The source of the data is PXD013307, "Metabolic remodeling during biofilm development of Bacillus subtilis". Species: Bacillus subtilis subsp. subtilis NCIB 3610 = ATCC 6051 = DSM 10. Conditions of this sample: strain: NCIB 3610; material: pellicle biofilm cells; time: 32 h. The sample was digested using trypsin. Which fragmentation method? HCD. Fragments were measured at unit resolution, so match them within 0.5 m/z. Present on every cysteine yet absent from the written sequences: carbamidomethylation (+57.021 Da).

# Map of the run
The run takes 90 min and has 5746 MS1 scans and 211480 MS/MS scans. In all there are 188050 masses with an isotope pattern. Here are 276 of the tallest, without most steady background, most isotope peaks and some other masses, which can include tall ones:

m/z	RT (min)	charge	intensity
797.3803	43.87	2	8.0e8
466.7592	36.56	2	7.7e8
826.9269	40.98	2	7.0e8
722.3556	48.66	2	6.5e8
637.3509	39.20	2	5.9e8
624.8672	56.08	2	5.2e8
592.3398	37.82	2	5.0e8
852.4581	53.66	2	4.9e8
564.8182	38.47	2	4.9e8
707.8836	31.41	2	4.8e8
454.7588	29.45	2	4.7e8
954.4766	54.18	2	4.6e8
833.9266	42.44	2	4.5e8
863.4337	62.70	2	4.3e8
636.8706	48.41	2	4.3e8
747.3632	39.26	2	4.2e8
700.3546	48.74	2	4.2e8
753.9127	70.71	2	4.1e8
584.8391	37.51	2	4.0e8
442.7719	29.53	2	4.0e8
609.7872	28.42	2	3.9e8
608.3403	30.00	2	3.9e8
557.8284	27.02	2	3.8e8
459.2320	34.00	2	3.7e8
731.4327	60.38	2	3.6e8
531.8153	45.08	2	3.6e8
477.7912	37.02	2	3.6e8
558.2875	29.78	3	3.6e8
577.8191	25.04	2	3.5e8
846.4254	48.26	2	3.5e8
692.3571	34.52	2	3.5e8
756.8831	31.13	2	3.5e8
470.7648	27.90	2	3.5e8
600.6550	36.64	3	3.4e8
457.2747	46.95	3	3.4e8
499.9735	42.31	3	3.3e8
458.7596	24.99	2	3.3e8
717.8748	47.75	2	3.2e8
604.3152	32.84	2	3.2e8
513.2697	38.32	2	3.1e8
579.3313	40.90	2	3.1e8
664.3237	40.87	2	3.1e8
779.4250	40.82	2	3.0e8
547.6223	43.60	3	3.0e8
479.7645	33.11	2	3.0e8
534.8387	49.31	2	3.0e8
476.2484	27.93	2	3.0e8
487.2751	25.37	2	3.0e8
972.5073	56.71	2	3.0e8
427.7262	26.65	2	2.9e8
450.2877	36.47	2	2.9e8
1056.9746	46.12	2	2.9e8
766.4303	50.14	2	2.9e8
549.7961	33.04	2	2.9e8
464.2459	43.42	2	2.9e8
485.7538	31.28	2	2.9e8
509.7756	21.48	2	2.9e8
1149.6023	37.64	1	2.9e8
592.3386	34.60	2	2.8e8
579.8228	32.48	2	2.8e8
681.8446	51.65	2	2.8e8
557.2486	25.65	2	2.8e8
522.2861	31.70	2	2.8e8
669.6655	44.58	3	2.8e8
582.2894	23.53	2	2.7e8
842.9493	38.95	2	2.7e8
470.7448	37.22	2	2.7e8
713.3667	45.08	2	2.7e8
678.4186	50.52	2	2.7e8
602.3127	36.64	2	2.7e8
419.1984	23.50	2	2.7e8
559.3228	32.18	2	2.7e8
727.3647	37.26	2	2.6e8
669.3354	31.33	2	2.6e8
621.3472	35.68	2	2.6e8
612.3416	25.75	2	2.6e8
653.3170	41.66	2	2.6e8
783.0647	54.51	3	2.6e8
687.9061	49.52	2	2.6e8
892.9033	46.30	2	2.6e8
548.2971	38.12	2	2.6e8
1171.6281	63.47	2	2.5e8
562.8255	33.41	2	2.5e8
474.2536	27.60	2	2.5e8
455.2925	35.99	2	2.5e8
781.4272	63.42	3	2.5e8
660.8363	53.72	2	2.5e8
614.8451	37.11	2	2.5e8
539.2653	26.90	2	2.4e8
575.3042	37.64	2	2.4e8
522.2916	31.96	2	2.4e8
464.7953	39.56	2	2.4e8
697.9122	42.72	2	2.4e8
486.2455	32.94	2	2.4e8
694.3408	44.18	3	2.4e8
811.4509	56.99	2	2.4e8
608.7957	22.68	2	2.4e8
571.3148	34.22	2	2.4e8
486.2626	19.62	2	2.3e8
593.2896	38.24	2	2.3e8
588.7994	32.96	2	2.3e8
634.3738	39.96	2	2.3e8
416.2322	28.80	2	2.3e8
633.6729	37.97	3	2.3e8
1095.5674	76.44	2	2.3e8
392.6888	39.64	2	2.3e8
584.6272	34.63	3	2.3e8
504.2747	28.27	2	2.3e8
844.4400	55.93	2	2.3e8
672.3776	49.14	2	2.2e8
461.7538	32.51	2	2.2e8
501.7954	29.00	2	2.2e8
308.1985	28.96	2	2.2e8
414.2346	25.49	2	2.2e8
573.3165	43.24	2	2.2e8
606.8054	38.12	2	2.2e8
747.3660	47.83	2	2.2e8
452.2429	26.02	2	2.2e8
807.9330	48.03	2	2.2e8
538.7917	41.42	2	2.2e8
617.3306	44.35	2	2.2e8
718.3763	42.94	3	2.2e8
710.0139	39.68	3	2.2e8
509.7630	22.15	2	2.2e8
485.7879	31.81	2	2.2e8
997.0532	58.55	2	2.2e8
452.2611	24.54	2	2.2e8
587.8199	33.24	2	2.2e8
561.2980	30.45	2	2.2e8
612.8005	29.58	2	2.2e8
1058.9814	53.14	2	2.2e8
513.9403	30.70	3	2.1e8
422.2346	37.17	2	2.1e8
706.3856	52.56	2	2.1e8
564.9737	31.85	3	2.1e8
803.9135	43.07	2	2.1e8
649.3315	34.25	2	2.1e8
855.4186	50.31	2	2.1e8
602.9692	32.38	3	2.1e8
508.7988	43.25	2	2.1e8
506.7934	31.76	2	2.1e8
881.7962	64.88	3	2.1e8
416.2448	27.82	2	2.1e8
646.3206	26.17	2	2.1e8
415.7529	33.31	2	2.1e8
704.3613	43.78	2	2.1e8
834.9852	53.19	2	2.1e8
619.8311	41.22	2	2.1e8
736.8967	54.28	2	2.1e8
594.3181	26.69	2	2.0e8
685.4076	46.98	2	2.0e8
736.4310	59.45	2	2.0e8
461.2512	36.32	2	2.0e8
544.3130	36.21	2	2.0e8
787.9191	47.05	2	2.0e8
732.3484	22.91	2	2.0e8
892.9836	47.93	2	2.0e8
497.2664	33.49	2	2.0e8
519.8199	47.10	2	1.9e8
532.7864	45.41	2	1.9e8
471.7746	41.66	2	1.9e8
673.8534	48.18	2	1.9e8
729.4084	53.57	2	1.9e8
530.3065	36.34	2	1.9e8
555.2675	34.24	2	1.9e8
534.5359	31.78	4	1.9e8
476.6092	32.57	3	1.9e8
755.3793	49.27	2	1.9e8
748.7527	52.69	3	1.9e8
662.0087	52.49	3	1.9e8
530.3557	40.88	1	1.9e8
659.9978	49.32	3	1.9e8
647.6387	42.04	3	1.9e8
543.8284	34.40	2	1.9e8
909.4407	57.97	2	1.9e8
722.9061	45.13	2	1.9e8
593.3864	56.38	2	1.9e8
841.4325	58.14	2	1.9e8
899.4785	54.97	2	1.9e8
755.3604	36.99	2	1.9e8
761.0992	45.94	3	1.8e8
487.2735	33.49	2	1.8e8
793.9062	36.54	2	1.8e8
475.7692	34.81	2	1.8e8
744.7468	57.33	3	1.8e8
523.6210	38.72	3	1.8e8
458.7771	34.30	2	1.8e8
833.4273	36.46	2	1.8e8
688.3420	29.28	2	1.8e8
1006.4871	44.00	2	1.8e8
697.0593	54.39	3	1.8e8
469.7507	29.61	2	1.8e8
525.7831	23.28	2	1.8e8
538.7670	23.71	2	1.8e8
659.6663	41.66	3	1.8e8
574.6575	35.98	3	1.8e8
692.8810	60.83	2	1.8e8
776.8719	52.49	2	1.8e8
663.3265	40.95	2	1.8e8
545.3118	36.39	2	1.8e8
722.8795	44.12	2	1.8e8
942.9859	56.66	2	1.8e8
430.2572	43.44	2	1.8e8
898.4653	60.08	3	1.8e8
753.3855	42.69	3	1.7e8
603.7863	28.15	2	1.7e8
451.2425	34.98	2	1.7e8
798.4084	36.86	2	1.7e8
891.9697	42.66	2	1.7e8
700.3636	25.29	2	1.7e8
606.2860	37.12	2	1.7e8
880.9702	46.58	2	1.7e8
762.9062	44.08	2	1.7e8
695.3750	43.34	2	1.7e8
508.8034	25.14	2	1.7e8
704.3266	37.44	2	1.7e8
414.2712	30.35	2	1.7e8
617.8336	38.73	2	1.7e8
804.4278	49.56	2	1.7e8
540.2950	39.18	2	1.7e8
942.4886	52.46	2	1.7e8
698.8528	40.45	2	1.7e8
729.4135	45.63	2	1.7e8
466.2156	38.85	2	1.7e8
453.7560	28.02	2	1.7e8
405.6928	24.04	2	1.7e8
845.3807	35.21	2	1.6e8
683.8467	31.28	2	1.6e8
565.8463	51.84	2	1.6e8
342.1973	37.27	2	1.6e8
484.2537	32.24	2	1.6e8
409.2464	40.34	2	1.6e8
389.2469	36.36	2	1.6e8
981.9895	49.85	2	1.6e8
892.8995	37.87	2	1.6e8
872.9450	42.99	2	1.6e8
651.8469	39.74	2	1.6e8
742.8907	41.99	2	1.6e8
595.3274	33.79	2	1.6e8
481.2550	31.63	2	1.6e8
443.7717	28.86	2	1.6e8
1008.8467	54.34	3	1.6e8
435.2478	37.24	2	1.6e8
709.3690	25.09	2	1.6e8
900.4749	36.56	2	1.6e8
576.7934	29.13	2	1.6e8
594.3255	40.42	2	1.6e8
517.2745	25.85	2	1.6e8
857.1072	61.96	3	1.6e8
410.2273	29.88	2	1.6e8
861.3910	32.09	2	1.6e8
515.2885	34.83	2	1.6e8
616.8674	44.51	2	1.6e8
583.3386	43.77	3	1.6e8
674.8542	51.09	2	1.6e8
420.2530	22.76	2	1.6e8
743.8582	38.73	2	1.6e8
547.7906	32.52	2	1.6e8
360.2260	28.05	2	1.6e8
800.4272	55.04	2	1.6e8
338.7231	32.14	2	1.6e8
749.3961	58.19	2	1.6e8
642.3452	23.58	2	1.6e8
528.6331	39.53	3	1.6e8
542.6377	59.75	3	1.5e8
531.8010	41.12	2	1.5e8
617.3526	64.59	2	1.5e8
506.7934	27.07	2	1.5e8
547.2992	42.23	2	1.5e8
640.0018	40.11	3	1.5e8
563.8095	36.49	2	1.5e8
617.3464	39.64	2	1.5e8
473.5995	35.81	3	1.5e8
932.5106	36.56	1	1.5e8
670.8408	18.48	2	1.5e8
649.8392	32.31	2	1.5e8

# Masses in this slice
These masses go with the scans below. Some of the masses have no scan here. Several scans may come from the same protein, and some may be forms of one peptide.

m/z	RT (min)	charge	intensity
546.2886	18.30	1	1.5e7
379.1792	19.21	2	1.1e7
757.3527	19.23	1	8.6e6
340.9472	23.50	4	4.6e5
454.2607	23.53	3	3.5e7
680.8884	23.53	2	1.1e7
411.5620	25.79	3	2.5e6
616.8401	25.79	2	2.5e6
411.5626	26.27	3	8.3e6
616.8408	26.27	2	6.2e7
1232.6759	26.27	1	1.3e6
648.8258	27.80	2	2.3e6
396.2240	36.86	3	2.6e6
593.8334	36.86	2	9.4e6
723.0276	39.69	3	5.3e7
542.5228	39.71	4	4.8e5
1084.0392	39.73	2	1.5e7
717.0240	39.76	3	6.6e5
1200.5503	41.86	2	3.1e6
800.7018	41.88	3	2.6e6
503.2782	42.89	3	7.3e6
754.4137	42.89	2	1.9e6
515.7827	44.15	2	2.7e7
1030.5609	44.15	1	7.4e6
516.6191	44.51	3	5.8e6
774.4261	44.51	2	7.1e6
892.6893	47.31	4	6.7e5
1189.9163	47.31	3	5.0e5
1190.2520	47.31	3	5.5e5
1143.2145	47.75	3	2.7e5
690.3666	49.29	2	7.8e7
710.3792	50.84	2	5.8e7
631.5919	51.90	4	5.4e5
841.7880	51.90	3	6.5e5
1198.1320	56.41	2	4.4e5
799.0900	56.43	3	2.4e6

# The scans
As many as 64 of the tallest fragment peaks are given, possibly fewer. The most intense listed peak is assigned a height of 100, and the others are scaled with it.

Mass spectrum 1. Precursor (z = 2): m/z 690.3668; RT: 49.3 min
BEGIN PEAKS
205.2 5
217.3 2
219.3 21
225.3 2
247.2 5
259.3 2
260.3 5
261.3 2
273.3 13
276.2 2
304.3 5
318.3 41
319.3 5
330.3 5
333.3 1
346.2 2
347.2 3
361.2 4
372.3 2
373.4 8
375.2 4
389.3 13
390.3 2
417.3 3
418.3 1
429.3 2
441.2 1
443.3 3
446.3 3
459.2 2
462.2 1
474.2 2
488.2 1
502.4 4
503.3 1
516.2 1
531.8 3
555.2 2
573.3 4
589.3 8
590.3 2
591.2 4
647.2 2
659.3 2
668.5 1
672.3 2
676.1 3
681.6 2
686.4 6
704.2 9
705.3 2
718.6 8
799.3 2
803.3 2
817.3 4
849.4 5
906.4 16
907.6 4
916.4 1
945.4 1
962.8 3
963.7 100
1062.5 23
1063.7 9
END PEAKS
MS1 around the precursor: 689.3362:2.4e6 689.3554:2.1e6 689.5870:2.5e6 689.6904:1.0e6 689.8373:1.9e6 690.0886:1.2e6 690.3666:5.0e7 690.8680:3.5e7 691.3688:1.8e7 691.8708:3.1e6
What it could be:
1) IGFVGGMESELIK: 99%
From: ABC transporter guanosine-binding protein NupN (nupN, O05252)
Annotation: 963.7 (y9), 318.3 (b3), 1062.5 (y10), 906.4 (y8), 389.3 (a4), 1063.7 (y10 isotope), 718.6 (y6), 589.3 (y5), 373.4 (y3), 260.3 (y2), 849.4 (y7), 502.4 (y4), 531.8 (y10^2+), 446.3 (a5), 417.3 (b4), 590.3 (y5 isotope), 503.3 (y4 isotope)

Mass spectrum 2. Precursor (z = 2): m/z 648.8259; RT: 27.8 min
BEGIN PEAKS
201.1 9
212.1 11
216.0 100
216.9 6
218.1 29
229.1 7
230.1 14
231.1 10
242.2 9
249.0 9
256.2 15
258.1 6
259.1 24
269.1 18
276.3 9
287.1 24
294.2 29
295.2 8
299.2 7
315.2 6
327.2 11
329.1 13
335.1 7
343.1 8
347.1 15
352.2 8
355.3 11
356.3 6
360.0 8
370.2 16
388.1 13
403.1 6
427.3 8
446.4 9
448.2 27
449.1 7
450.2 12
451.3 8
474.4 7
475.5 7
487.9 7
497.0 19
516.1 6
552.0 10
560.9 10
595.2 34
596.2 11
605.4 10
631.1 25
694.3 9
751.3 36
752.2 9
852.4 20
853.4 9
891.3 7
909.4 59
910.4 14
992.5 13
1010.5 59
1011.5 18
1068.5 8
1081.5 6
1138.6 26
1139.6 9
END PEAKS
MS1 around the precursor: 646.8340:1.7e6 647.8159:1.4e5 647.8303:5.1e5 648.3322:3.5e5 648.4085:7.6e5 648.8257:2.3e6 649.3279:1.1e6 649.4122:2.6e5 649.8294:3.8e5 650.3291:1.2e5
What it could be:
1) SAGATGTGVFTEAK: 99%
From: ABC transporter guanosine-binding protein NupN (nupN, O05252)
Annotation: 216.0 (b3), 1010.5 (y10), 909.4 (y9), 751.3 (y7), 595.2 (y5), 218.1 (y2), 448.2 (y4), 1138.6 (y12), 287.1 (b4), 259.1 (a4), 852.4 (y8), 1011.5 (y10 isotope), 269.1 (b4-H2O), 370.2 (b5-H2O), 347.1 (y3), 910.4 (y9 isotope), 329.1 (y3-H2O), 992.5 (y10-H2O), 388.1 (b5), 596.2 (y5 isotope), 605.4 (y13^2+), 752.2 (y7 isotope), 1139.6 (y12 isotope), 201.1 (y2-NH3), 694.3 (y6), 853.4 (y8 isotope), 360.0 (a5), 449.1 (y4 isotope), 1081.5 (y11)

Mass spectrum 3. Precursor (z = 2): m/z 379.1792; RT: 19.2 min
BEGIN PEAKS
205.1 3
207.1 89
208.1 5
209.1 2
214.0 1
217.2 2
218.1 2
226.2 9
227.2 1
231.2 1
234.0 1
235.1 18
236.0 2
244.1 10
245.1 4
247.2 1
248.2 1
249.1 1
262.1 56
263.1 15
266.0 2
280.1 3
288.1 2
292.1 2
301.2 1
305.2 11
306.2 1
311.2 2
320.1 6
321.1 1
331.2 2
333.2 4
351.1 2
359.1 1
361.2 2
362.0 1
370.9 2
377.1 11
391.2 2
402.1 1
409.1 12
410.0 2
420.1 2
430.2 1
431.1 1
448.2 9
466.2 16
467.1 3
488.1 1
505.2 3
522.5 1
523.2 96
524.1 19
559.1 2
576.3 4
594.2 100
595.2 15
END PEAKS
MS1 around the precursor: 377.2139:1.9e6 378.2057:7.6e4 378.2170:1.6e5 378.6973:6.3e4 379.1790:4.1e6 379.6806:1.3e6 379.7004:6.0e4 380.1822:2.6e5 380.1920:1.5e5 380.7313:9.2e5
What it could be:
1) YAGGFDK: 98%
From: ABC transporter guanosine-binding protein NupN (nupN, O05252)
Annotation: 594.2 (y6), 523.2 (y5), 207.1 (a2), 262.1 (y2), 524.1 (y5 isotope), 235.1 (b2), 466.2 (y4), 595.2 (y6 isotope), 409.1 (y3), 244.1 (y2-H2O), 448.2 (y4-H2O), 576.3 (y6-H2O), 505.2 (y5-H2O), 467.1 (y4 isotope), 410.0 (y3 isotope)

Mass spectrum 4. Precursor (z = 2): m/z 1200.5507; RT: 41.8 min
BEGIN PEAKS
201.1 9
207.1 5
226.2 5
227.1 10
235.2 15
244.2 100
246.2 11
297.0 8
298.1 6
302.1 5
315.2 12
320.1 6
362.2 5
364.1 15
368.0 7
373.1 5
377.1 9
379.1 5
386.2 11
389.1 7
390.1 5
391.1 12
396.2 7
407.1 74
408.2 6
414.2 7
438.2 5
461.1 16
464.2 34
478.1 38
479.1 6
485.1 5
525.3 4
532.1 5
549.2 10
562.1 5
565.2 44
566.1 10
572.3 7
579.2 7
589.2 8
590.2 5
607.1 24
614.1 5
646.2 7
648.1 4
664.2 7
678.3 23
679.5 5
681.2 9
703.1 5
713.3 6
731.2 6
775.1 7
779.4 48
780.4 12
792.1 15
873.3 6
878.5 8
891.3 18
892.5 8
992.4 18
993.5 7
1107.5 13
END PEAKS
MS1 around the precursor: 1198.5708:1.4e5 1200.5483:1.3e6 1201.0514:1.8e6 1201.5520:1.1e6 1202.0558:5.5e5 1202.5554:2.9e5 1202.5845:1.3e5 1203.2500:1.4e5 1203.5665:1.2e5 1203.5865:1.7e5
What it could be:
1) DQYAEGQVEGTDDNVTLTSMVK: 99%
From: ABC transporter guanosine-binding protein NupN (nupN, O05252)
Annotation: 244.2 (b2), 407.1 (b3), 779.4 (y7), 565.2 (y5), 478.1 (b4), 464.2 (y4), 607.1 (b5), 678.3 (y6), 891.3 (b8), 992.4 (y9), 461.1 (b4-NH3), 792.1 (b7), 1107.5 (y10), 780.4 (y7 isotope), 246.2 (y2), 566.1 (y5 isotope), 377.1 (y3), 589.2 (b5-H2O), 892.5 (b8 isotope), 878.5 (y8), 389.1 (b3-H2O), 993.5 (y9 isotope), 775.1 (b7-NH3), 664.2 (b6), 579.2 (a5), 646.2 (b6-H2O), 873.3 (b8-H2O), 408.2 (b3 isotope), 479.1 (b4 isotope), 379.1 (a3), 679.5 (y6 isotope)

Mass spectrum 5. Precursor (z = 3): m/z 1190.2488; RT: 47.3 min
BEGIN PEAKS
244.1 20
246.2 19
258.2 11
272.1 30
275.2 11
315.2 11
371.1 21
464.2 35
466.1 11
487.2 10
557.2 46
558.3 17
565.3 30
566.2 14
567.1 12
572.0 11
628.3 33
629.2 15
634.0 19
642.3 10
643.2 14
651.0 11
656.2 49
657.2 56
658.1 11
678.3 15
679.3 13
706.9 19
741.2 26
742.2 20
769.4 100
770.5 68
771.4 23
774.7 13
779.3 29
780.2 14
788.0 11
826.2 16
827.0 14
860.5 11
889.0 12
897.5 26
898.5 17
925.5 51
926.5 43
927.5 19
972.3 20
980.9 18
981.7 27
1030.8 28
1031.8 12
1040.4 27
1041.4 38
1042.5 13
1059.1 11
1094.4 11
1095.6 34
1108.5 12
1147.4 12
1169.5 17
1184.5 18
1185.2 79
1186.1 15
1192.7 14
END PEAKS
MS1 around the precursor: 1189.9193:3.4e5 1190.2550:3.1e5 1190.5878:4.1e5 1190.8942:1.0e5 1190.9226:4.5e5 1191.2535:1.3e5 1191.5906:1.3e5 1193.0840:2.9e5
What it could be:
1) RDVWVIGVDKDQYAEGQVEGTDDNVTLTSMVK at M+1: 55%
2) RDVWVIGVDKDQ[Deamidated]YAEGQVEGTDDNVTLTSMVK: 15%
3) RDVWVIGVDKDQYAEGQVEGTDDN[Deamidated]VTLTSMVK: 10%
From: ABC transporter guanosine-binding protein NupN (nupN, O05252), if the peptide is right
Annotation, assuming the first: 769.4 (b6), 925.5 (b8), 656.2 (b5), 557.2 (b4), 464.2 (y4), 565.3 (y5), 272.1 (b2), 779.3 (y7), 1040.4 (b9), 371.1 (b3), 244.1 (a2), 246.2 (y2), 980.9 (b17^2+), 558.3 (b4 isotope), 678.3 (y6), 566.2 (y5 isotope), 780.2 (y7 isotope), 1094.4 (b19^2+), 788.0 (b13^2+), 642.3 (b11^2+)

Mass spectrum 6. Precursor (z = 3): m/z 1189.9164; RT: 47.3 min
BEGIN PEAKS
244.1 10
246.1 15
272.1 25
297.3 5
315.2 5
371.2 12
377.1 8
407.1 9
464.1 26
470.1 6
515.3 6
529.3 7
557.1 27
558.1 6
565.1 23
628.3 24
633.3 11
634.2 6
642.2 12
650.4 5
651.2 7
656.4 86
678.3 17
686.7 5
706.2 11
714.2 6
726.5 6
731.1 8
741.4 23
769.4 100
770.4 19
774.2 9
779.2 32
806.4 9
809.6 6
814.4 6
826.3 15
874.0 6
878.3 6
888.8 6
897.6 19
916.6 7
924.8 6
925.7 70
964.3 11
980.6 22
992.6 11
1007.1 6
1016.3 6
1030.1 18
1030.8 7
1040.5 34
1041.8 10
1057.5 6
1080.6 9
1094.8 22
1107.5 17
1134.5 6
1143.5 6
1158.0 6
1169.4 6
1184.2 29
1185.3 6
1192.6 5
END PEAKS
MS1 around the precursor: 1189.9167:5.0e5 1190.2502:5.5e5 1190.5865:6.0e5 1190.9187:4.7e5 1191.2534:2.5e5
Against scan 4, this peptide measures about 1167.64 Da heavier. The peaks in common include that scan's y3, y4, y5, y6, y7, y8, y9 and y10.
What it could be:
1) RDVWVIGVDKDQYAEGQVEGTDDNVTLTSMVK: 99%
From: ABC transporter guanosine-binding protein NupN (nupN, O05252)
Annotation: 769.4 (b6), 656.4 (b5), 925.7 (b8), 1040.5 (b9), 779.2 (y7), 1184.2 (precursor-H2O^3+), 557.1 (b4), 464.1 (y4), 272.1 (b2), 628.3 (a5), 741.4 (a6), 565.1 (y5), 1094.8 (b19^2+), 980.6 (b17^2+), 897.6 (y17^2+ or b24^3+), 770.4 (b6 isotope), 1030.1 (b18^2+), 678.3 (y6), 1107.5 (y10), 246.1 (y2), 826.3 (b7), 371.2 (b3), 642.2 (b11^2+), 964.3 (b26^3+), 992.6 (y9), 706.2 (b12^2+), 244.1 (a2), 377.1 (y3), 916.6 (b16^2+), 878.3 (y8), 558.1 (b4 isotope)

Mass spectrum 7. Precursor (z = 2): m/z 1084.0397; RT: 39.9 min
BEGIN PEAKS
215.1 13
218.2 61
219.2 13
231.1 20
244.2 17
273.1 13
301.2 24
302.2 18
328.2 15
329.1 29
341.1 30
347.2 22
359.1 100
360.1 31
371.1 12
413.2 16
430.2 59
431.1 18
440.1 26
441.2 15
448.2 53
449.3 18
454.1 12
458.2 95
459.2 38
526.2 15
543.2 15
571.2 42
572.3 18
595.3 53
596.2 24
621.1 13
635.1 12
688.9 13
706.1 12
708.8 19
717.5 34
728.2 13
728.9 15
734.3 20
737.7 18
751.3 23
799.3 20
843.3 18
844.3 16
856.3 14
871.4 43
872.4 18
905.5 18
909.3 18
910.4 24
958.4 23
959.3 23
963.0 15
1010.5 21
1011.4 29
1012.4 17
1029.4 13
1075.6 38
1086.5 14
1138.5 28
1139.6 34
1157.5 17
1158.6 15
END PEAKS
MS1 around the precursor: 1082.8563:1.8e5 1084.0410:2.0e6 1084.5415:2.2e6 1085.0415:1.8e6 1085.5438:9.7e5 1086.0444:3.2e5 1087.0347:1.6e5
Against scan 2, this peptide measures about 870.43 Da heavier. Recurring here: scan 2's y2, y3, y4, y5, y7, y9, y10 and y12. Moved by the same mass: scan 2's b3 to 1086.5 (b11 here), b4 to 1157.5 (b12 here).
What it could be:
1) SGVDVIYHSAGATGTGVFTEAK: 99%
From: ABC transporter guanosine-binding protein NupN (nupN, O05252)
Annotation: 359.1 (b4), 458.2 (b5), 218.2 (y2), 430.2 (a5 or y4-H2O), 595.3 (y5), 448.2 (y4), 871.4 (b8), 571.2 (b6), 459.2 (b5 isotope), 717.5 (y15^2+), 1139.6 (b12-H2O), 360.1 (b4 isotope), 341.1 (b4-H2O), 329.1 (y3-H2O), 1011.4 (b10-H2O), 1138.5 (y12), 440.1 (b5-H2O), 596.2 (y5 isotope), 958.4 (b9), 751.3 (y7), 347.2 (y3), 1010.5 (y10), 734.3 (b7), 909.3 (y9), 572.3 (b6 isotope), 449.3 (y4 isotope), 872.4 (b8 isotope), 244.2 (b3), 1012.4 (b10-H2O isotope), 1157.5 (b12), 543.2 (a6), 1158.6 (b12 isotope), 1086.5 (b11), 1029.4 (b10)

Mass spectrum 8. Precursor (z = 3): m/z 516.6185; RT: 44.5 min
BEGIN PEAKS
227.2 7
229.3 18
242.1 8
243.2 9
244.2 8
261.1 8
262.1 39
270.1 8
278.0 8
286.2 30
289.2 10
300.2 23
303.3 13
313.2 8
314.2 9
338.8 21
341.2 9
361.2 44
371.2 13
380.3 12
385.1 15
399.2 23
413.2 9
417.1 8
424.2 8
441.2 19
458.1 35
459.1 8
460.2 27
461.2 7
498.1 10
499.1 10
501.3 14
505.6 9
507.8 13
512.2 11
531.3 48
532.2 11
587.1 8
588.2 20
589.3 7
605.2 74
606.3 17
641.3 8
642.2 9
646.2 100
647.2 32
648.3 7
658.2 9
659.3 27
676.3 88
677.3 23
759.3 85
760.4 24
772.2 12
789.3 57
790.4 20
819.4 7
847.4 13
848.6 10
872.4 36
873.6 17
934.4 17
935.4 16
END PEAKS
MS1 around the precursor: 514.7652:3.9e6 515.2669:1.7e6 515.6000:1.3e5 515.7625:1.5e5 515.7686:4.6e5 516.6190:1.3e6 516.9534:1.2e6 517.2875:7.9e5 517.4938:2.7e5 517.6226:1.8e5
What it could be:
1) KNTNFAIIDAVVDK: 99%
From: ABC transporter guanosine-binding protein NupN (nupN, O05252)
Annotation: 646.2 (y6), 676.3 (b6), 759.3 (y7), 605.2 (b5), 789.3 (b7), 531.3 (y5), 361.2 (y3), 262.1 (y2), 872.4 (y8), 458.1 (b4), 647.2 (y6 isotope), 460.2 (y4), 659.3 (b6-NH3), 760.4 (y7 isotope), 677.3 (b6 isotope), 338.8 (b6^2+), 790.4 (b7 isotope), 588.2 (b5-NH3), 441.2 (b4-NH3), 873.6 (y8 isotope), 606.3 (b5 isotope), 303.3 (b5^2+), 380.3 (y7^2+), 532.2 (y5 isotope), 243.2 (b2), 459.1 (b4 isotope), 587.1 (b5-H2O), 589.3 (b5-NH3 isotope), 461.2 (y4 isotope)

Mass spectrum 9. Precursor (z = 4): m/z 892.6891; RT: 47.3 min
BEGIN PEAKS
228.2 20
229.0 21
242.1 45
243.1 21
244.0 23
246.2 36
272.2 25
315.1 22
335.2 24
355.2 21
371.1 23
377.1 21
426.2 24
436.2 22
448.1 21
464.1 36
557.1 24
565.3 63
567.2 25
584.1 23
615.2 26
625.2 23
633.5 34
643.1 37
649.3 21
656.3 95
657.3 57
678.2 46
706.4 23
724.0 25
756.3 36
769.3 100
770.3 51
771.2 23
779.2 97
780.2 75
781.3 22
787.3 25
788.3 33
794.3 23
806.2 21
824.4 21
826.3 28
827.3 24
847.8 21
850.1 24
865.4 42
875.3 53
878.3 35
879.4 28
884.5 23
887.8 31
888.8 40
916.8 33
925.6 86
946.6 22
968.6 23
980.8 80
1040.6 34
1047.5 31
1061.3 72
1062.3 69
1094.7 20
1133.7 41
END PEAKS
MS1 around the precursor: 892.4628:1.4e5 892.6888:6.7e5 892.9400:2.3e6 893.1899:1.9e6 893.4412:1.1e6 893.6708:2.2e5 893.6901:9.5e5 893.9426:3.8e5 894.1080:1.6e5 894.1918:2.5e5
Same neutral mass as scan 6, in a different charge state and at about the same time. Recurring here: scan 6's b19^2+, y2, y3, y4, y5, y6, y7 and y8.
What it could be:
1) RDVWVIGVDKDQYAEGQVEGTDDNVTLTSMVK: 99%
From: ABC transporter guanosine-binding protein NupN (nupN, O05252)
Annotation: 769.3 (b6), 779.2 (y7), 656.3 (b5), 925.6 (b8), 980.8 (b17^2+), 565.3 (y5), 770.3 (b6 isotope), 678.2 (y6), 246.2 (y2), 464.1 (y4), 878.3 (y8), 1040.6 (b9), 916.8 (b16^2+), 887.8 (b15^2+), 826.3 (b7), 557.1 (b4), 371.1 (b3), 244.0 (a2), 706.4 (b12^2+), 377.1 (y3), 229.0 (y2-NH3), 228.2 (y2-H2O), 1094.7 (b19^2+)

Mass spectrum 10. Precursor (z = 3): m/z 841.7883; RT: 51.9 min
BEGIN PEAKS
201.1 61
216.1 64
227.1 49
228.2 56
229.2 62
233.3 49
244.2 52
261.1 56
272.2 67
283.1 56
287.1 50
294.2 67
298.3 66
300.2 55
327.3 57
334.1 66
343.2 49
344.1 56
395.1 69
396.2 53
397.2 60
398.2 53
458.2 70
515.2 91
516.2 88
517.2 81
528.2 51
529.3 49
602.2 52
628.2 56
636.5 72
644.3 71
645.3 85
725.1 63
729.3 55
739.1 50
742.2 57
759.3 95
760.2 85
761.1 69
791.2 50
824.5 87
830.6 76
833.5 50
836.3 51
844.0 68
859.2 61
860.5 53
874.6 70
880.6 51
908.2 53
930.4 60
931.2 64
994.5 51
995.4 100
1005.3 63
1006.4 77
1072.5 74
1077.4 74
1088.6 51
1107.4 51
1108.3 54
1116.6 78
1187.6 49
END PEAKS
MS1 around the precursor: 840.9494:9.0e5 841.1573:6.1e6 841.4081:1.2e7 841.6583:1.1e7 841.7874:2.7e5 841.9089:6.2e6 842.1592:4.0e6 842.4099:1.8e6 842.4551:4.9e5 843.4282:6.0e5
What it could be:
1) KNTNFAIIDAVVDKDNVASITFK: 90%
From: ABC transporter guanosine-binding protein NupN (nupN, O05252)
Annotation: 458.2 (b4), 395.1 (y3), 294.2 (y2), 344.1 (b3), 994.5 (y9), 1088.6 (b10), 1187.6 (b11)

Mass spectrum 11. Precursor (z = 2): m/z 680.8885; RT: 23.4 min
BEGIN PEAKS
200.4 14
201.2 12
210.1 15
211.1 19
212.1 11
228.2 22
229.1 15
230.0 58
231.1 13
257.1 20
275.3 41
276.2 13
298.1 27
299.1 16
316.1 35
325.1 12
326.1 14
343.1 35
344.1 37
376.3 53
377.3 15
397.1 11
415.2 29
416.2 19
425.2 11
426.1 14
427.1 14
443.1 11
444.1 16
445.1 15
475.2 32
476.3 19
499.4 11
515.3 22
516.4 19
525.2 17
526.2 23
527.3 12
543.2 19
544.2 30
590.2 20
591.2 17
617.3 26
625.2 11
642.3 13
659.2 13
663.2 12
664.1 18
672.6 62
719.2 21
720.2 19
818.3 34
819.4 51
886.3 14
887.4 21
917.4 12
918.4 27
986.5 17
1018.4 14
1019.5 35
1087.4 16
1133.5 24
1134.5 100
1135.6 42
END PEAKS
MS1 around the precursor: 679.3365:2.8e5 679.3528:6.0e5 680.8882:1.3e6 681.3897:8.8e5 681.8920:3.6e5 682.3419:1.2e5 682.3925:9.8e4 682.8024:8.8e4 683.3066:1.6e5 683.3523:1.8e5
What it could be:
1) KVDTVVEDVTKK: 99%
From: ABC transporter guanosine-binding protein NupN (nupN, O05252)
Annotation: 376.3 (y3), 275.3 (y2), 343.1 (b3), 818.3 (y7), 475.2 (y4), 1133.5 (y10), 526.2 (b5-NH3), 515.3 (a5), 228.2 (b2), 719.2 (y6), 590.2 (y5), 257.1 (y2-H2O), 543.2 (b5), 211.1 (b2-NH3), 525.2 (b5-H2O), 444.1 (b4), 377.3 (y3 isotope), 210.1 (b2-H2O), 1018.4 (y9), 326.1 (b3-NH3), 427.1 (b4-NH3), 426.1 (b4-H2O), 886.3 (b8), 642.3 (b6), 325.1 (b3-H2O), 917.4 (y8), 625.2 (b6-NH3)

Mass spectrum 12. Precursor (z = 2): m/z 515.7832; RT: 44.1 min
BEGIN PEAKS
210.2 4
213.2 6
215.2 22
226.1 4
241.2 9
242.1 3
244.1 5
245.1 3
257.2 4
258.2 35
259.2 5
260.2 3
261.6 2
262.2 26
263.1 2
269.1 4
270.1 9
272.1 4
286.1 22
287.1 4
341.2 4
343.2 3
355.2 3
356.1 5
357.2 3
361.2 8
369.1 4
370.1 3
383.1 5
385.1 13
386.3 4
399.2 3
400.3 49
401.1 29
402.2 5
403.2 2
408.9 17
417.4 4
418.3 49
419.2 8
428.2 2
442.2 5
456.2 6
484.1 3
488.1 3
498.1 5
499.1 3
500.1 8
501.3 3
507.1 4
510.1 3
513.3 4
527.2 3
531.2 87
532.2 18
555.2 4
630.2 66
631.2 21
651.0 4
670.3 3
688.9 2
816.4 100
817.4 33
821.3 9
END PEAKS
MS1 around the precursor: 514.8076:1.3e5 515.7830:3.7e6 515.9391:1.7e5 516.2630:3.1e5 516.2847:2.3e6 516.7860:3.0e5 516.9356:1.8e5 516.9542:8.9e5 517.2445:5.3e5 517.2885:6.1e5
What it could be:
1) DVWVIGVDK: 99%
From: ABC transporter guanosine-binding protein NupN (nupN, O05252)
Annotation: 816.4 (y7), 531.2 (y5), 630.2 (y6), 418.3 (y4), 817.4 (y7 isotope), 262.2 (y2), 215.2 (b2), 631.2 (y6 isotope), 532.2 (y5 isotope), 408.9 (y7^2+), 419.2 (y4 isotope), 500.1 (b4), 361.2 (y3), 244.1 (y2-H2O), 383.1 (b3-H2O), 513.3 (y5-H2O), 670.3 (b6), 501.3 (b4 isotope), 343.2 (y3-H2O)

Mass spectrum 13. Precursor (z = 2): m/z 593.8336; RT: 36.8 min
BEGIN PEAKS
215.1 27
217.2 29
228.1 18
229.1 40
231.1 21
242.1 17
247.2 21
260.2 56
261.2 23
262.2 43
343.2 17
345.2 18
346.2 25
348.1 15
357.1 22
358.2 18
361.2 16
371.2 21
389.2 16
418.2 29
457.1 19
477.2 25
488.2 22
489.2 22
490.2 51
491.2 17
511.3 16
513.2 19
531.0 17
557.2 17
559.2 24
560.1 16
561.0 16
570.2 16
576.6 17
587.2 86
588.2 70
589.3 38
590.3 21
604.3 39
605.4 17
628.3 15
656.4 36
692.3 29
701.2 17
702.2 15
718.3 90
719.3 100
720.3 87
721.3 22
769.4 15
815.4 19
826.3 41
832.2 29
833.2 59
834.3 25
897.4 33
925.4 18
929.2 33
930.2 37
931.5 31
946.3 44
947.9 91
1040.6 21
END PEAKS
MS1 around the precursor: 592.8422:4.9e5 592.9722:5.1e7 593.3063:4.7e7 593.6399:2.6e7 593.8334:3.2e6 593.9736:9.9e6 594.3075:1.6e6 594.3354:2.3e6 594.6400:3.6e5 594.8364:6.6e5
Compared with scan 12, this peptide measures about 156.10 Da heavier. Shared peaks include scan 12's y2, y3 and y4. Shifted by that mass: that scan's b2 to 371.2 (b3 here), b4 to 656.4 (b5 here), b6 to 826.3 (b7 here).
What it could be:
1) RDVWVIGVDK: 90%
From: ABC transporter guanosine-binding protein NupN (nupN, O05252)
Annotation: 262.2 (y2), 826.3 (b7), 656.4 (b5), 418.2 (y4), 1040.6 (b9), 371.2 (b3), 513.2 (y5-H2O), 925.4 (b8), 557.2 (b4), 343.2 (a3 or y3-H2O), 361.2 (y3), 769.4 (b6)

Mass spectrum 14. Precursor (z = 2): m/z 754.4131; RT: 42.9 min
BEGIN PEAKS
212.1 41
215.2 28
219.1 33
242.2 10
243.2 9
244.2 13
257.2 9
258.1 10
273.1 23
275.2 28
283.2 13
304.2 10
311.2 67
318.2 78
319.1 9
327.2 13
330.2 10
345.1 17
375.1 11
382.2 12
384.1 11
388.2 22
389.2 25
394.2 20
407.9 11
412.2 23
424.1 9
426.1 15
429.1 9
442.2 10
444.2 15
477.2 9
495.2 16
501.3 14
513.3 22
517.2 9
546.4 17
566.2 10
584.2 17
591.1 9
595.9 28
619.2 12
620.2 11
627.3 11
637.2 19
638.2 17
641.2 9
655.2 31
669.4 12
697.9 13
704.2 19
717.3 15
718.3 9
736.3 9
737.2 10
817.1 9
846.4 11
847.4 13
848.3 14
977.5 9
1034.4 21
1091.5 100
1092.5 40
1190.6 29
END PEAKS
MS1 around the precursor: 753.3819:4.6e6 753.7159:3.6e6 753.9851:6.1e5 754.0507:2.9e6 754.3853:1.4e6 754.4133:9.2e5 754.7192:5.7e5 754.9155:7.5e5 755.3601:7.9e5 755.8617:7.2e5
Relative to scan 1, the neutral mass is about 128.09 Da heavier. Recurring here: scan 1's b3. Moved by the same mass: that scan's y2 to 388.2 (y3 here), y3 to 501.3 (y4 here), y5 to 717.3 (y6 here), y6 to 846.4 (y7 here), y7 to 977.5 (y8 here).
What it could be:
1) IGFVGGMESELIKK: 99%
From: ABC transporter guanosine-binding protein NupN (nupN, O05252)
Annotation: 1091.5 (y10), 318.2 (b3), 1092.5 (y10 isotope), 1190.6 (y11), 275.2 (y2), 595.9 (y11^2+), 389.2 (a4), 513.3 (b6-H2O), 388.2 (y3), 1034.4 (y9), 546.4 (y10^2+), 717.3 (y6), 501.3 (y4), 697.9 (y13^2+), 669.4 (y12^2+), 846.4 (y7), 258.1 (y2-NH3), 718.3 (y6 isotope), 977.5 (y8)

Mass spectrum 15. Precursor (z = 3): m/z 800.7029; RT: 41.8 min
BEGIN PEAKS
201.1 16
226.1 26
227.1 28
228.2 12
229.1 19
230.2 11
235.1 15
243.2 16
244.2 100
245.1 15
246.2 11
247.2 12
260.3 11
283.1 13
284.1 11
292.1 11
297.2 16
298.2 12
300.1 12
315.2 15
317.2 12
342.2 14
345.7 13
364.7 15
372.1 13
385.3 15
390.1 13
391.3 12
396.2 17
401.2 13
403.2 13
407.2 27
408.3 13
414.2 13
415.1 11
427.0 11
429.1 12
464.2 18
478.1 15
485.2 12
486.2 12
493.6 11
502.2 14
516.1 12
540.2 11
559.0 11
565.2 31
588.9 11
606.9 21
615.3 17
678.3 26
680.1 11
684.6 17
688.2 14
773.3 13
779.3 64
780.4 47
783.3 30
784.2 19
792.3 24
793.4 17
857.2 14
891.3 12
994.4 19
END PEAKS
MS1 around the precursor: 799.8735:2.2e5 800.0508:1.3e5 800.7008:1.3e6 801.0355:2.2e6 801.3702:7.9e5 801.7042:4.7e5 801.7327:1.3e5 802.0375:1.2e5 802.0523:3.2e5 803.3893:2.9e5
The same neutral mass as scan 4, in a different charge state and at about the same time. The peaks in common include that scan's b3, b4, b7, b8, y4, y5, y6 and y7.
What it could be:
1) DQYAEGQVEGTDDNVTLTSMVK: 99%
From: ABC transporter guanosine-binding protein NupN (nupN, O05252)
Annotation: 244.2 (b2), 779.3 (y7), 565.2 (y5), 407.2 (b3), 226.1 (b2-H2O), 678.3 (y6), 792.3 (b7), 229.1 (y2-NH3), 464.2 (y4), 478.1 (b4), 390.1 (b3-NH3 or y7^2+), 891.3 (b8)

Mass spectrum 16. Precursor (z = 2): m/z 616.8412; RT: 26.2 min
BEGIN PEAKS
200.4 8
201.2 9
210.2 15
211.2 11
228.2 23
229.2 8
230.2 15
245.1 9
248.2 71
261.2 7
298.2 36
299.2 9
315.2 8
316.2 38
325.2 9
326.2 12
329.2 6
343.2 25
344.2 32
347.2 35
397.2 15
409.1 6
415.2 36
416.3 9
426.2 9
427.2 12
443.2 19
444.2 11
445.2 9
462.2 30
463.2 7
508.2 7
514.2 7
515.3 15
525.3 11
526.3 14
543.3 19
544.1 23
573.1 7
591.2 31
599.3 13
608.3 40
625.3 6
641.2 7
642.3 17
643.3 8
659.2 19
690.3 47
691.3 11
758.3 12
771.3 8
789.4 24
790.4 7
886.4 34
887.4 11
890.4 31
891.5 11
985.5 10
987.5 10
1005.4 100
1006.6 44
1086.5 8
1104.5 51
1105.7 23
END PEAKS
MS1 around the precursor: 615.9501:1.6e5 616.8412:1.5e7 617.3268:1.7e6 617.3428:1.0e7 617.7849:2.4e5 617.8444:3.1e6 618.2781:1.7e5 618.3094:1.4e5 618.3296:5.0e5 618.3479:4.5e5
Relative to scan 11, this peptide measures about 128.09 Da lighter. Shared peaks include scan 11's b2, b3, b5, b6 and b8. Shifted by that mass: that scan's y3 to 248.2 (y2 here), y4 to 347.2 (y3 here), y5 to 462.2 (y4 here), y6 to 591.2 (y5 here), y7 to 690.3 (y6 here).
What it could be:
1) KVDTVVEDVTK: 99%
From: ABC transporter guanosine-binding protein NupN (nupN, O05252)
Annotation: 1005.4 (y9), 248.2 (y2), 1104.5 (y10), 690.3 (y6), 1006.6 (y9 isotope), 347.2 (y3), 886.4 (b8), 890.4 (y8), 591.2 (y5), 462.2 (y4), 343.2 (b3), 789.4 (y7), 1105.7 (y10 isotope), 228.2 (b2), 543.3 (b5), 642.3 (b6), 230.2 (y2-H2O), 210.2 (b2-H2O), 515.3 (a5), 526.3 (b5-NH3), 326.2 (b3-NH3), 427.2 (b4-NH3), 691.3 (y6 isotope), 891.5 (y8 isotope), 887.4 (b8 isotope), 525.3 (b5-H2O), 985.5 (b9), 987.5 (y9-H2O), 325.2 (b3-H2O), 426.2 (b4-H2O), 643.3 (b6 isotope), 315.2 (a3), 573.1 (y5-H2O), 463.2 (y4 isotope), 790.4 (y7 isotope), 625.3 (b6-NH3), 329.2 (y3-H2O)

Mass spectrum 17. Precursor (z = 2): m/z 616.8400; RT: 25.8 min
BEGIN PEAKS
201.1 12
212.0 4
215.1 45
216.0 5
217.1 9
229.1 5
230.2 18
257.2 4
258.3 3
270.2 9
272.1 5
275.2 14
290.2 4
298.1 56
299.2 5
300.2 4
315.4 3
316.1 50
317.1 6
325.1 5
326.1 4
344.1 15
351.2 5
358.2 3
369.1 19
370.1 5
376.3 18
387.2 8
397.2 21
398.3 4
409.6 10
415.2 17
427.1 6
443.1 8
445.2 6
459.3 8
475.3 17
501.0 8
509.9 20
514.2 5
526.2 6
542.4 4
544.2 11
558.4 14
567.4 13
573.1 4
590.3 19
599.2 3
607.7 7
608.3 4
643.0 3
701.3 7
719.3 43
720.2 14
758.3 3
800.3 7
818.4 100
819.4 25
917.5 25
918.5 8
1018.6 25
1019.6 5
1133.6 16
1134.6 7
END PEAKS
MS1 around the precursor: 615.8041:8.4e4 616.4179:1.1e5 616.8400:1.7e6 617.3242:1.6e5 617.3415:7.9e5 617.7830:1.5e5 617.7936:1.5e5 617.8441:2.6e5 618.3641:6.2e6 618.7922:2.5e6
Against scan 11, the neutral mass is about 128.10 Da lighter. The peaks in common include that scan's y3, y4, y5, y6, y7, y8, y9 and y10. Shifted by that mass: scan 11's b3 to 215.1 (b2 here), b4 to 316.1 (b3 here), b5 to 415.2 (b4 here), b6 to 514.2 (b5 here), b8 to 758.3 (b7 here).
What it could be:
1) VDTVVEDVTKK: 99%
From: ABC transporter guanosine-binding protein NupN (nupN, O05252)
Annotation: 818.4 (y7), 298.1 (b3-H2O), 316.1 (b3), 215.1 (b2), 719.3 (y6), 917.5 (y8), 819.4 (y7 isotope), 1018.6 (y9), 397.2 (b4-H2O), 509.9 (y9^2+), 590.3 (y5), 376.3 (y3), 415.2 (b4), 475.3 (y4), 1133.6 (y10), 720.2 (y6 isotope), 558.4 (y10-H2O^2+), 275.2 (y2), 567.4 (y10^2+), 409.6 (y7^2+), 459.3 (y8^2+), 387.2 (a4), 918.5 (y8 isotope), 1134.6 (y10 isotope), 800.3 (y7-H2O), 701.3 (y6-H2O), 1019.6 (y9 isotope), 514.2 (b5), 398.3 (b4-H2O isotope), 257.2 (y2-H2O), 758.3 (b7), 358.2 (y3-H2O)

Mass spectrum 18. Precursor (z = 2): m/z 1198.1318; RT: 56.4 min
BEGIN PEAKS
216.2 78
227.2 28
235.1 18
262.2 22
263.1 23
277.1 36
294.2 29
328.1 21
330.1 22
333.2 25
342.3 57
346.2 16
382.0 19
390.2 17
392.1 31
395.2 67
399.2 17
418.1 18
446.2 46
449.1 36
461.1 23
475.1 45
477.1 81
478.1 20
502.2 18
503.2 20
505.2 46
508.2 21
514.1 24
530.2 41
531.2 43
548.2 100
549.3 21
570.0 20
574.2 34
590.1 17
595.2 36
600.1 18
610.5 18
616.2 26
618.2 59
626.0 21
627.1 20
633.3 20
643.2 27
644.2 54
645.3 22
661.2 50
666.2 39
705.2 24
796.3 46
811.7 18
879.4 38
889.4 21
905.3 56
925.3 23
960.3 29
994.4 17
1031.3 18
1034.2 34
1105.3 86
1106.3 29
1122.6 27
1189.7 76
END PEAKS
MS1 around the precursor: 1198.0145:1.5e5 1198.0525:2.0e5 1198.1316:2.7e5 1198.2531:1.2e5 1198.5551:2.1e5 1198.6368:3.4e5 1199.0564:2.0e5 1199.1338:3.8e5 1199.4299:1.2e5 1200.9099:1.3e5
Compared with scan 10, the neutral mass is about 128.09 Da lighter. Recurring here: scan 10's y2, y3 and y9. Shifted by that mass: scan 10's b3 to 216.2 (b2 here), b4 to 330.1 (b3 here), b10 to 960.3 (b9 here).
What it could be:
1) NTNFAIIDAVVDKDNVASITFK: 99%
From: ABC transporter guanosine-binding protein NupN (nupN, O05252)
Annotation: 548.2 (b5), 477.1 (b4), 216.2 (b2), 395.2 (y3), 644.2 (b6-NH3), 661.2 (b6), 530.2 (b5-H2O), 666.2 (y6), 879.4 (y8), 595.2 (y5), 960.3 (b9), 294.2 (y2), 643.2 (b6-H2O), 1122.6 (y10), 330.1 (b3), 645.3 (b6-NH3 isotope), 508.2 (y4), 889.4 (b8), 549.3 (b5 isotope), 478.1 (b4 isotope), 633.3 (a6), 1031.3 (a10), 994.4 (y9)

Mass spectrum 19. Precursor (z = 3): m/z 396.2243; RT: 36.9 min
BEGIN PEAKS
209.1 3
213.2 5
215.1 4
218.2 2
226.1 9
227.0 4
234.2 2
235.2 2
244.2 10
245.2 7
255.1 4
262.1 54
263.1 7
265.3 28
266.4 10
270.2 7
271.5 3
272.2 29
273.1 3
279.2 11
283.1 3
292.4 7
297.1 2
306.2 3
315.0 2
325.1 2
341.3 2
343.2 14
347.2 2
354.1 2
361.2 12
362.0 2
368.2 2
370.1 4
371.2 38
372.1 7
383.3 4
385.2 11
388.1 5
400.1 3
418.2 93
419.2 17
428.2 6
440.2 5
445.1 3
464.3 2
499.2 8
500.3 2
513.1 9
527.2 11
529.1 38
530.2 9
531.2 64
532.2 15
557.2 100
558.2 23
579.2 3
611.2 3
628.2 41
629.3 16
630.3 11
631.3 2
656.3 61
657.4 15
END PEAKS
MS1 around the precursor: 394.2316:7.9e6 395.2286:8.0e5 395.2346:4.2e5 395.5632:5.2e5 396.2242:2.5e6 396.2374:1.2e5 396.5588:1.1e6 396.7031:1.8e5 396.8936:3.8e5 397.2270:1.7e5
Same neutral mass as scan 13, at another charge and at about the same time. Recurring here: that scan's b3, b4, b5, y2, y3 and y4.
What it could be:
1) RDVWVIGVDK: 99%
From: ABC transporter guanosine-binding protein NupN (nupN, O05252)
Annotation: 557.2 (b4), 418.2 (y4), 531.2 (y5), 656.3 (b5), 262.1 (y2), 371.2 (b3), 272.2 (b2), 558.2 (b4 isotope), 419.2 (y4 isotope), 532.2 (y5 isotope), 657.4 (b5 isotope), 343.2 (a3 or y3-H2O), 361.2 (y3), 279.2 (b4^2+), 385.2 (b6^2+), 372.1 (b3 isotope), 255.1 (b2-NH3), 362.0 (y3 isotope)

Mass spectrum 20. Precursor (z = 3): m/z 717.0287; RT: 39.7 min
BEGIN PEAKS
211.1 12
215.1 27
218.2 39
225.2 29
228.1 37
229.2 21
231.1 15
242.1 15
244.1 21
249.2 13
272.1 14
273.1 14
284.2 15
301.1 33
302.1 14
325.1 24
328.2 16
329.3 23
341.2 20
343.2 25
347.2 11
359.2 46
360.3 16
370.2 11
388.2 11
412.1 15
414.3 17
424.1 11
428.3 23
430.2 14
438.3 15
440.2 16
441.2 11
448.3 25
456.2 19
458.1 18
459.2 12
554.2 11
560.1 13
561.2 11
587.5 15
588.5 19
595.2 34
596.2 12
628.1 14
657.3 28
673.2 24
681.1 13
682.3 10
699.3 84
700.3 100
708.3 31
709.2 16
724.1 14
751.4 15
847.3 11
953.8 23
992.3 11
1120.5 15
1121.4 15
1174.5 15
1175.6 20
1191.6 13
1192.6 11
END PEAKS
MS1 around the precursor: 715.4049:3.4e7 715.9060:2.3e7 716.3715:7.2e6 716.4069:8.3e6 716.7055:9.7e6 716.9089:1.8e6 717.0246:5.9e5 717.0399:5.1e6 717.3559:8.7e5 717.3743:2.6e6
What it could be:
1) SGVDVIYHSAGATGT[Dehydrated]GVFTEAK: 40%
2) SGVDVIYHSAGAT[Dehydrated]GTGVFTEAK: 40%
From: ABC transporter guanosine-binding protein NupN (nupN, O05252)
Annotation, assuming the first: 700.3 (b15^2+), 359.2 (b4), 218.2 (y2), 595.2 (y5), 708.3 (y15^2+), 448.3 (y4), 244.1 (b3), 341.2 (b4-H2O), 458.1 (b5), 440.2 (b5-H2O), 360.3 (b4 isotope), 751.4 (y7), 1120.5 (y12), 1174.5 (y13-NH3), 430.2 (y4-H2O or a5), 1191.6 (y13), 1192.6 (y13 isotope), 347.2 (y3), 992.3 (y10)

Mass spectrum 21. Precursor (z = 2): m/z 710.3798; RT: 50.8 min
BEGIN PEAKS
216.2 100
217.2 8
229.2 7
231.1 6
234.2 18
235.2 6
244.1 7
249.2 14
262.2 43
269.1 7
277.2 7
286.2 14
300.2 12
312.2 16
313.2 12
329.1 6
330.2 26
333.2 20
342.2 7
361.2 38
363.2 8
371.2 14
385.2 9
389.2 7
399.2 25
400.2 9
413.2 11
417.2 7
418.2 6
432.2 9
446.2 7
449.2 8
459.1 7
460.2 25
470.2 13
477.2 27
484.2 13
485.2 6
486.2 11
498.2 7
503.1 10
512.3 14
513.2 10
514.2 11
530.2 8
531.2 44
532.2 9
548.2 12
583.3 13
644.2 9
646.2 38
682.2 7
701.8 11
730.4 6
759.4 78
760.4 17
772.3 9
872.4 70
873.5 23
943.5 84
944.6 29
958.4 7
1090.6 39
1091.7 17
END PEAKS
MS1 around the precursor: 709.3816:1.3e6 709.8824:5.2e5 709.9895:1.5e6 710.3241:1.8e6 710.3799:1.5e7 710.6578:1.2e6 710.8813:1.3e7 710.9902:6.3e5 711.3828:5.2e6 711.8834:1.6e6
Relative to scan 8, the neutral mass is about 128.09 Da lighter. Recurring here: that scan's y2, y3, y5, y6, y7 and y8. Shifted by that mass: that scan's b4 to 330.2 (b3 here), b5 to 477.2 (b4 here), b6 to 548.2 (b5 here).
What it could be:
1) NTNFAIIDAVVDK: 99%
From: ABC transporter guanosine-binding protein NupN (nupN, O05252)
Annotation: 216.2 (b2), 943.5 (y9), 759.4 (y7), 872.4 (y8), 531.2 (y5), 262.2 (y2), 1090.6 (y10), 646.2 (y6), 361.2 (y3), 944.6 (y9 isotope), 477.2 (b4), 330.2 (b3), 460.2 (y4 or b4-NH3), 873.5 (y8 isotope), 1091.7 (y10 isotope), 760.4 (y7 isotope), 312.2 (b3-H2O), 548.2 (b5), 514.2 (y5-NH3), 532.2 (y5 isotope), 644.2 (b6-NH3), 449.2 (a4), 530.2 (b5-H2O), 459.1 (b4-H2O), 244.1 (y2-H2O)

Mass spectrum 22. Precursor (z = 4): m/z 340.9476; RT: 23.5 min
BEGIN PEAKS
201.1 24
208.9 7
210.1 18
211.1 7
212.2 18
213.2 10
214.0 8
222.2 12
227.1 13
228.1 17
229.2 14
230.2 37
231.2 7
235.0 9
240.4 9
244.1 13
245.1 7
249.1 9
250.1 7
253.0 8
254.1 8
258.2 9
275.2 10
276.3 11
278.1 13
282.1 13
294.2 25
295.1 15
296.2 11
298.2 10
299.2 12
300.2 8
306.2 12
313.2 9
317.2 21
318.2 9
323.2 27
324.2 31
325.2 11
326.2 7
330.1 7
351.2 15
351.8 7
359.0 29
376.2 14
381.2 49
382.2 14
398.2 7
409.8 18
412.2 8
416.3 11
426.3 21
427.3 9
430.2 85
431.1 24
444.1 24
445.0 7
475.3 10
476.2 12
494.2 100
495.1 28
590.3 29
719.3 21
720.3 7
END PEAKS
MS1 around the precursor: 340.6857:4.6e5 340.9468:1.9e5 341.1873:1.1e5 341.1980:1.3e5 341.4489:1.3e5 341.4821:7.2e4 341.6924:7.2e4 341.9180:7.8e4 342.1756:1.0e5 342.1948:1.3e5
The same neutral mass as scan 11, at another charge and at about the same time. The peaks in common include that scan's b2, b4, y2, y3, y4, y5 and y6.
What it could be:
1) KVDTVVEDVTKK: 99%
From: ABC transporter guanosine-binding protein NupN (nupN, O05252)
Annotation: 590.3 (y5), 444.1 (b4), 719.3 (y6), 210.1 (b2-H2O), 409.8 (y7^2+), 228.1 (b2), 376.2 (y3), 475.3 (y4), 275.2 (y2), 445.0 (b4 isotope), 720.3 (y6 isotope)

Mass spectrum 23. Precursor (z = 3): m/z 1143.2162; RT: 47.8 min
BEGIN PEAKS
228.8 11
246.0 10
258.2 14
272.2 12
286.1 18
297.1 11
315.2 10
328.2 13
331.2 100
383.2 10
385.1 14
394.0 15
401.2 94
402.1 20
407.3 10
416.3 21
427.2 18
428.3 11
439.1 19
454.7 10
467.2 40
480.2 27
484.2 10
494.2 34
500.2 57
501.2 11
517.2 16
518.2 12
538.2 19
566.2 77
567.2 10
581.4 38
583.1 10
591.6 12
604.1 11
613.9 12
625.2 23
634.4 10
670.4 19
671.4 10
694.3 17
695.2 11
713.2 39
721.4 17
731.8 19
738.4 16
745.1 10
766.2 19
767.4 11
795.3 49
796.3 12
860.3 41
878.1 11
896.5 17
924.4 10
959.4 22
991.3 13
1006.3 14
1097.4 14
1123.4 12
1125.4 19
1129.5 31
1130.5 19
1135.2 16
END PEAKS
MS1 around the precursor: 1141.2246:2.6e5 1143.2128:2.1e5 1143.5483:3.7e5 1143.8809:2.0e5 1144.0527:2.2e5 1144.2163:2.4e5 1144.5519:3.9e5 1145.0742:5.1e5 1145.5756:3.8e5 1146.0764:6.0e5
What it could be:
1) DVWVIGVDKDQYAEGQVEGTDDNVTLTSM[Oxidation]VK: 90%
From: ABC transporter guanosine-binding protein NupN (nupN, O05252)
Annotation: 401.2 (b3), 500.2 (b4), 795.3 (y7), 581.4 (y5), 480.2 (y4), 402.1 (b3 isotope), 670.4 (b6), 694.3 (y6), 796.3 (y7 isotope), 501.2 (b4 isotope), 671.4 (b6 isotope)

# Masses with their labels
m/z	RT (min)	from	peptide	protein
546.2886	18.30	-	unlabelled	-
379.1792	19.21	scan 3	YAGGFDK	nupN
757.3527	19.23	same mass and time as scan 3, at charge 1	YAGGFDK	nupN
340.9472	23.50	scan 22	KVDTVVEDVTKK	nupN
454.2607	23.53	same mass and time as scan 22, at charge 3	KVDTVVEDVTKK	nupN
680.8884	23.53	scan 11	KVDTVVEDVTKK	nupN
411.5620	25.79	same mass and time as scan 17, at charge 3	VDTVVEDVTKK	nupN
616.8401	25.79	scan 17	VDTVVEDVTKK	nupN
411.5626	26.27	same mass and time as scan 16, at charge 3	KVDTVVEDVTK	nupN
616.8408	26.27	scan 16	KVDTVVEDVTK	nupN
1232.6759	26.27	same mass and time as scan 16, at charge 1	KVDTVVEDVTK	nupN
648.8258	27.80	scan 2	SAGATGTGVFTEAK	nupN
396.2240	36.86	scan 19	RDVWVIGVDK	nupN
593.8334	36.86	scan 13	RDVWVIGVDK	nupN
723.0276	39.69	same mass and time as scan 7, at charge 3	SGVDVIYHSAGATGTGVFTEAK	nupN
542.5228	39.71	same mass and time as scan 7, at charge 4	SGVDVIYHSAGATGTGVFTEAK	nupN
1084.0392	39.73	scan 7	SGVDVIYHSAGATGTGVFTEAK	nupN
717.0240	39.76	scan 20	SGVDVIYHSAGATGT[Dehydrated]GVFTEAK (site uncertain)	nupN
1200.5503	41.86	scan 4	DQYAEGQVEGTDDNVTLTSMVK	nupN
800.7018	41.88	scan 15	DQYAEGQVEGTDDNVTLTSMVK	nupN
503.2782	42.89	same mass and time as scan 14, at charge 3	IGFVGGMESELIKK	nupN
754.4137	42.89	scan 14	IGFVGGMESELIKK	nupN
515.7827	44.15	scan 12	DVWVIGVDK	nupN
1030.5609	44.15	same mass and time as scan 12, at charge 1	DVWVIGVDK	nupN
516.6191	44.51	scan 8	KNTNFAIIDAVVDK	nupN
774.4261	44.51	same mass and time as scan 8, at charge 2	KNTNFAIIDAVVDK	nupN
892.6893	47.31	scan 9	RDVWVIGVDKDQYAEGQVEGTDDNVTLTSMVK	nupN
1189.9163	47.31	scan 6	RDVWVIGVDKDQYAEGQVEGTDDNVTLTSMVK	nupN
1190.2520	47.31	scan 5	RDVWVIGVDKDQYAEGQVEGTDDNVTLTSMVK at M+1 (uncertain)	nupN, if the peptide is right
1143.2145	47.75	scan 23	DVWVIGVDKDQYAEGQVEGTDDNVTLTSM[Oxidation]VK	nupN
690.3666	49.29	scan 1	IGFVGGMESELIK	nupN
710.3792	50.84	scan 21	NTNFAIIDAVVDK	nupN
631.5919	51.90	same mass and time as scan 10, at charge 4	KNTNFAIIDAVVDKDNVASITFK	nupN
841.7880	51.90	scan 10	KNTNFAIIDAVVDKDNVASITFK	nupN
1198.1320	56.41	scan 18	NTNFAIIDAVVDKDNVASITFK	nupN
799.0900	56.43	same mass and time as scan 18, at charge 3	NTNFAIIDAVVDKDNVASITFK	nupN

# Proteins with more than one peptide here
- Scans 1, 2, 3, 4, 6, 7, 8, 9, 10, 11, 12, 13, 14, 15, 16, 17, 18, 19, 20, 21, 22 and 23: 17 peptides of ABC transporter guanosine-binding protein NupN (nupN, O05252). These scans cover residues 124-146, 167-180, 202-208, 222-243 and 252-295 of its 359 residues. Scan 5 may belong here too.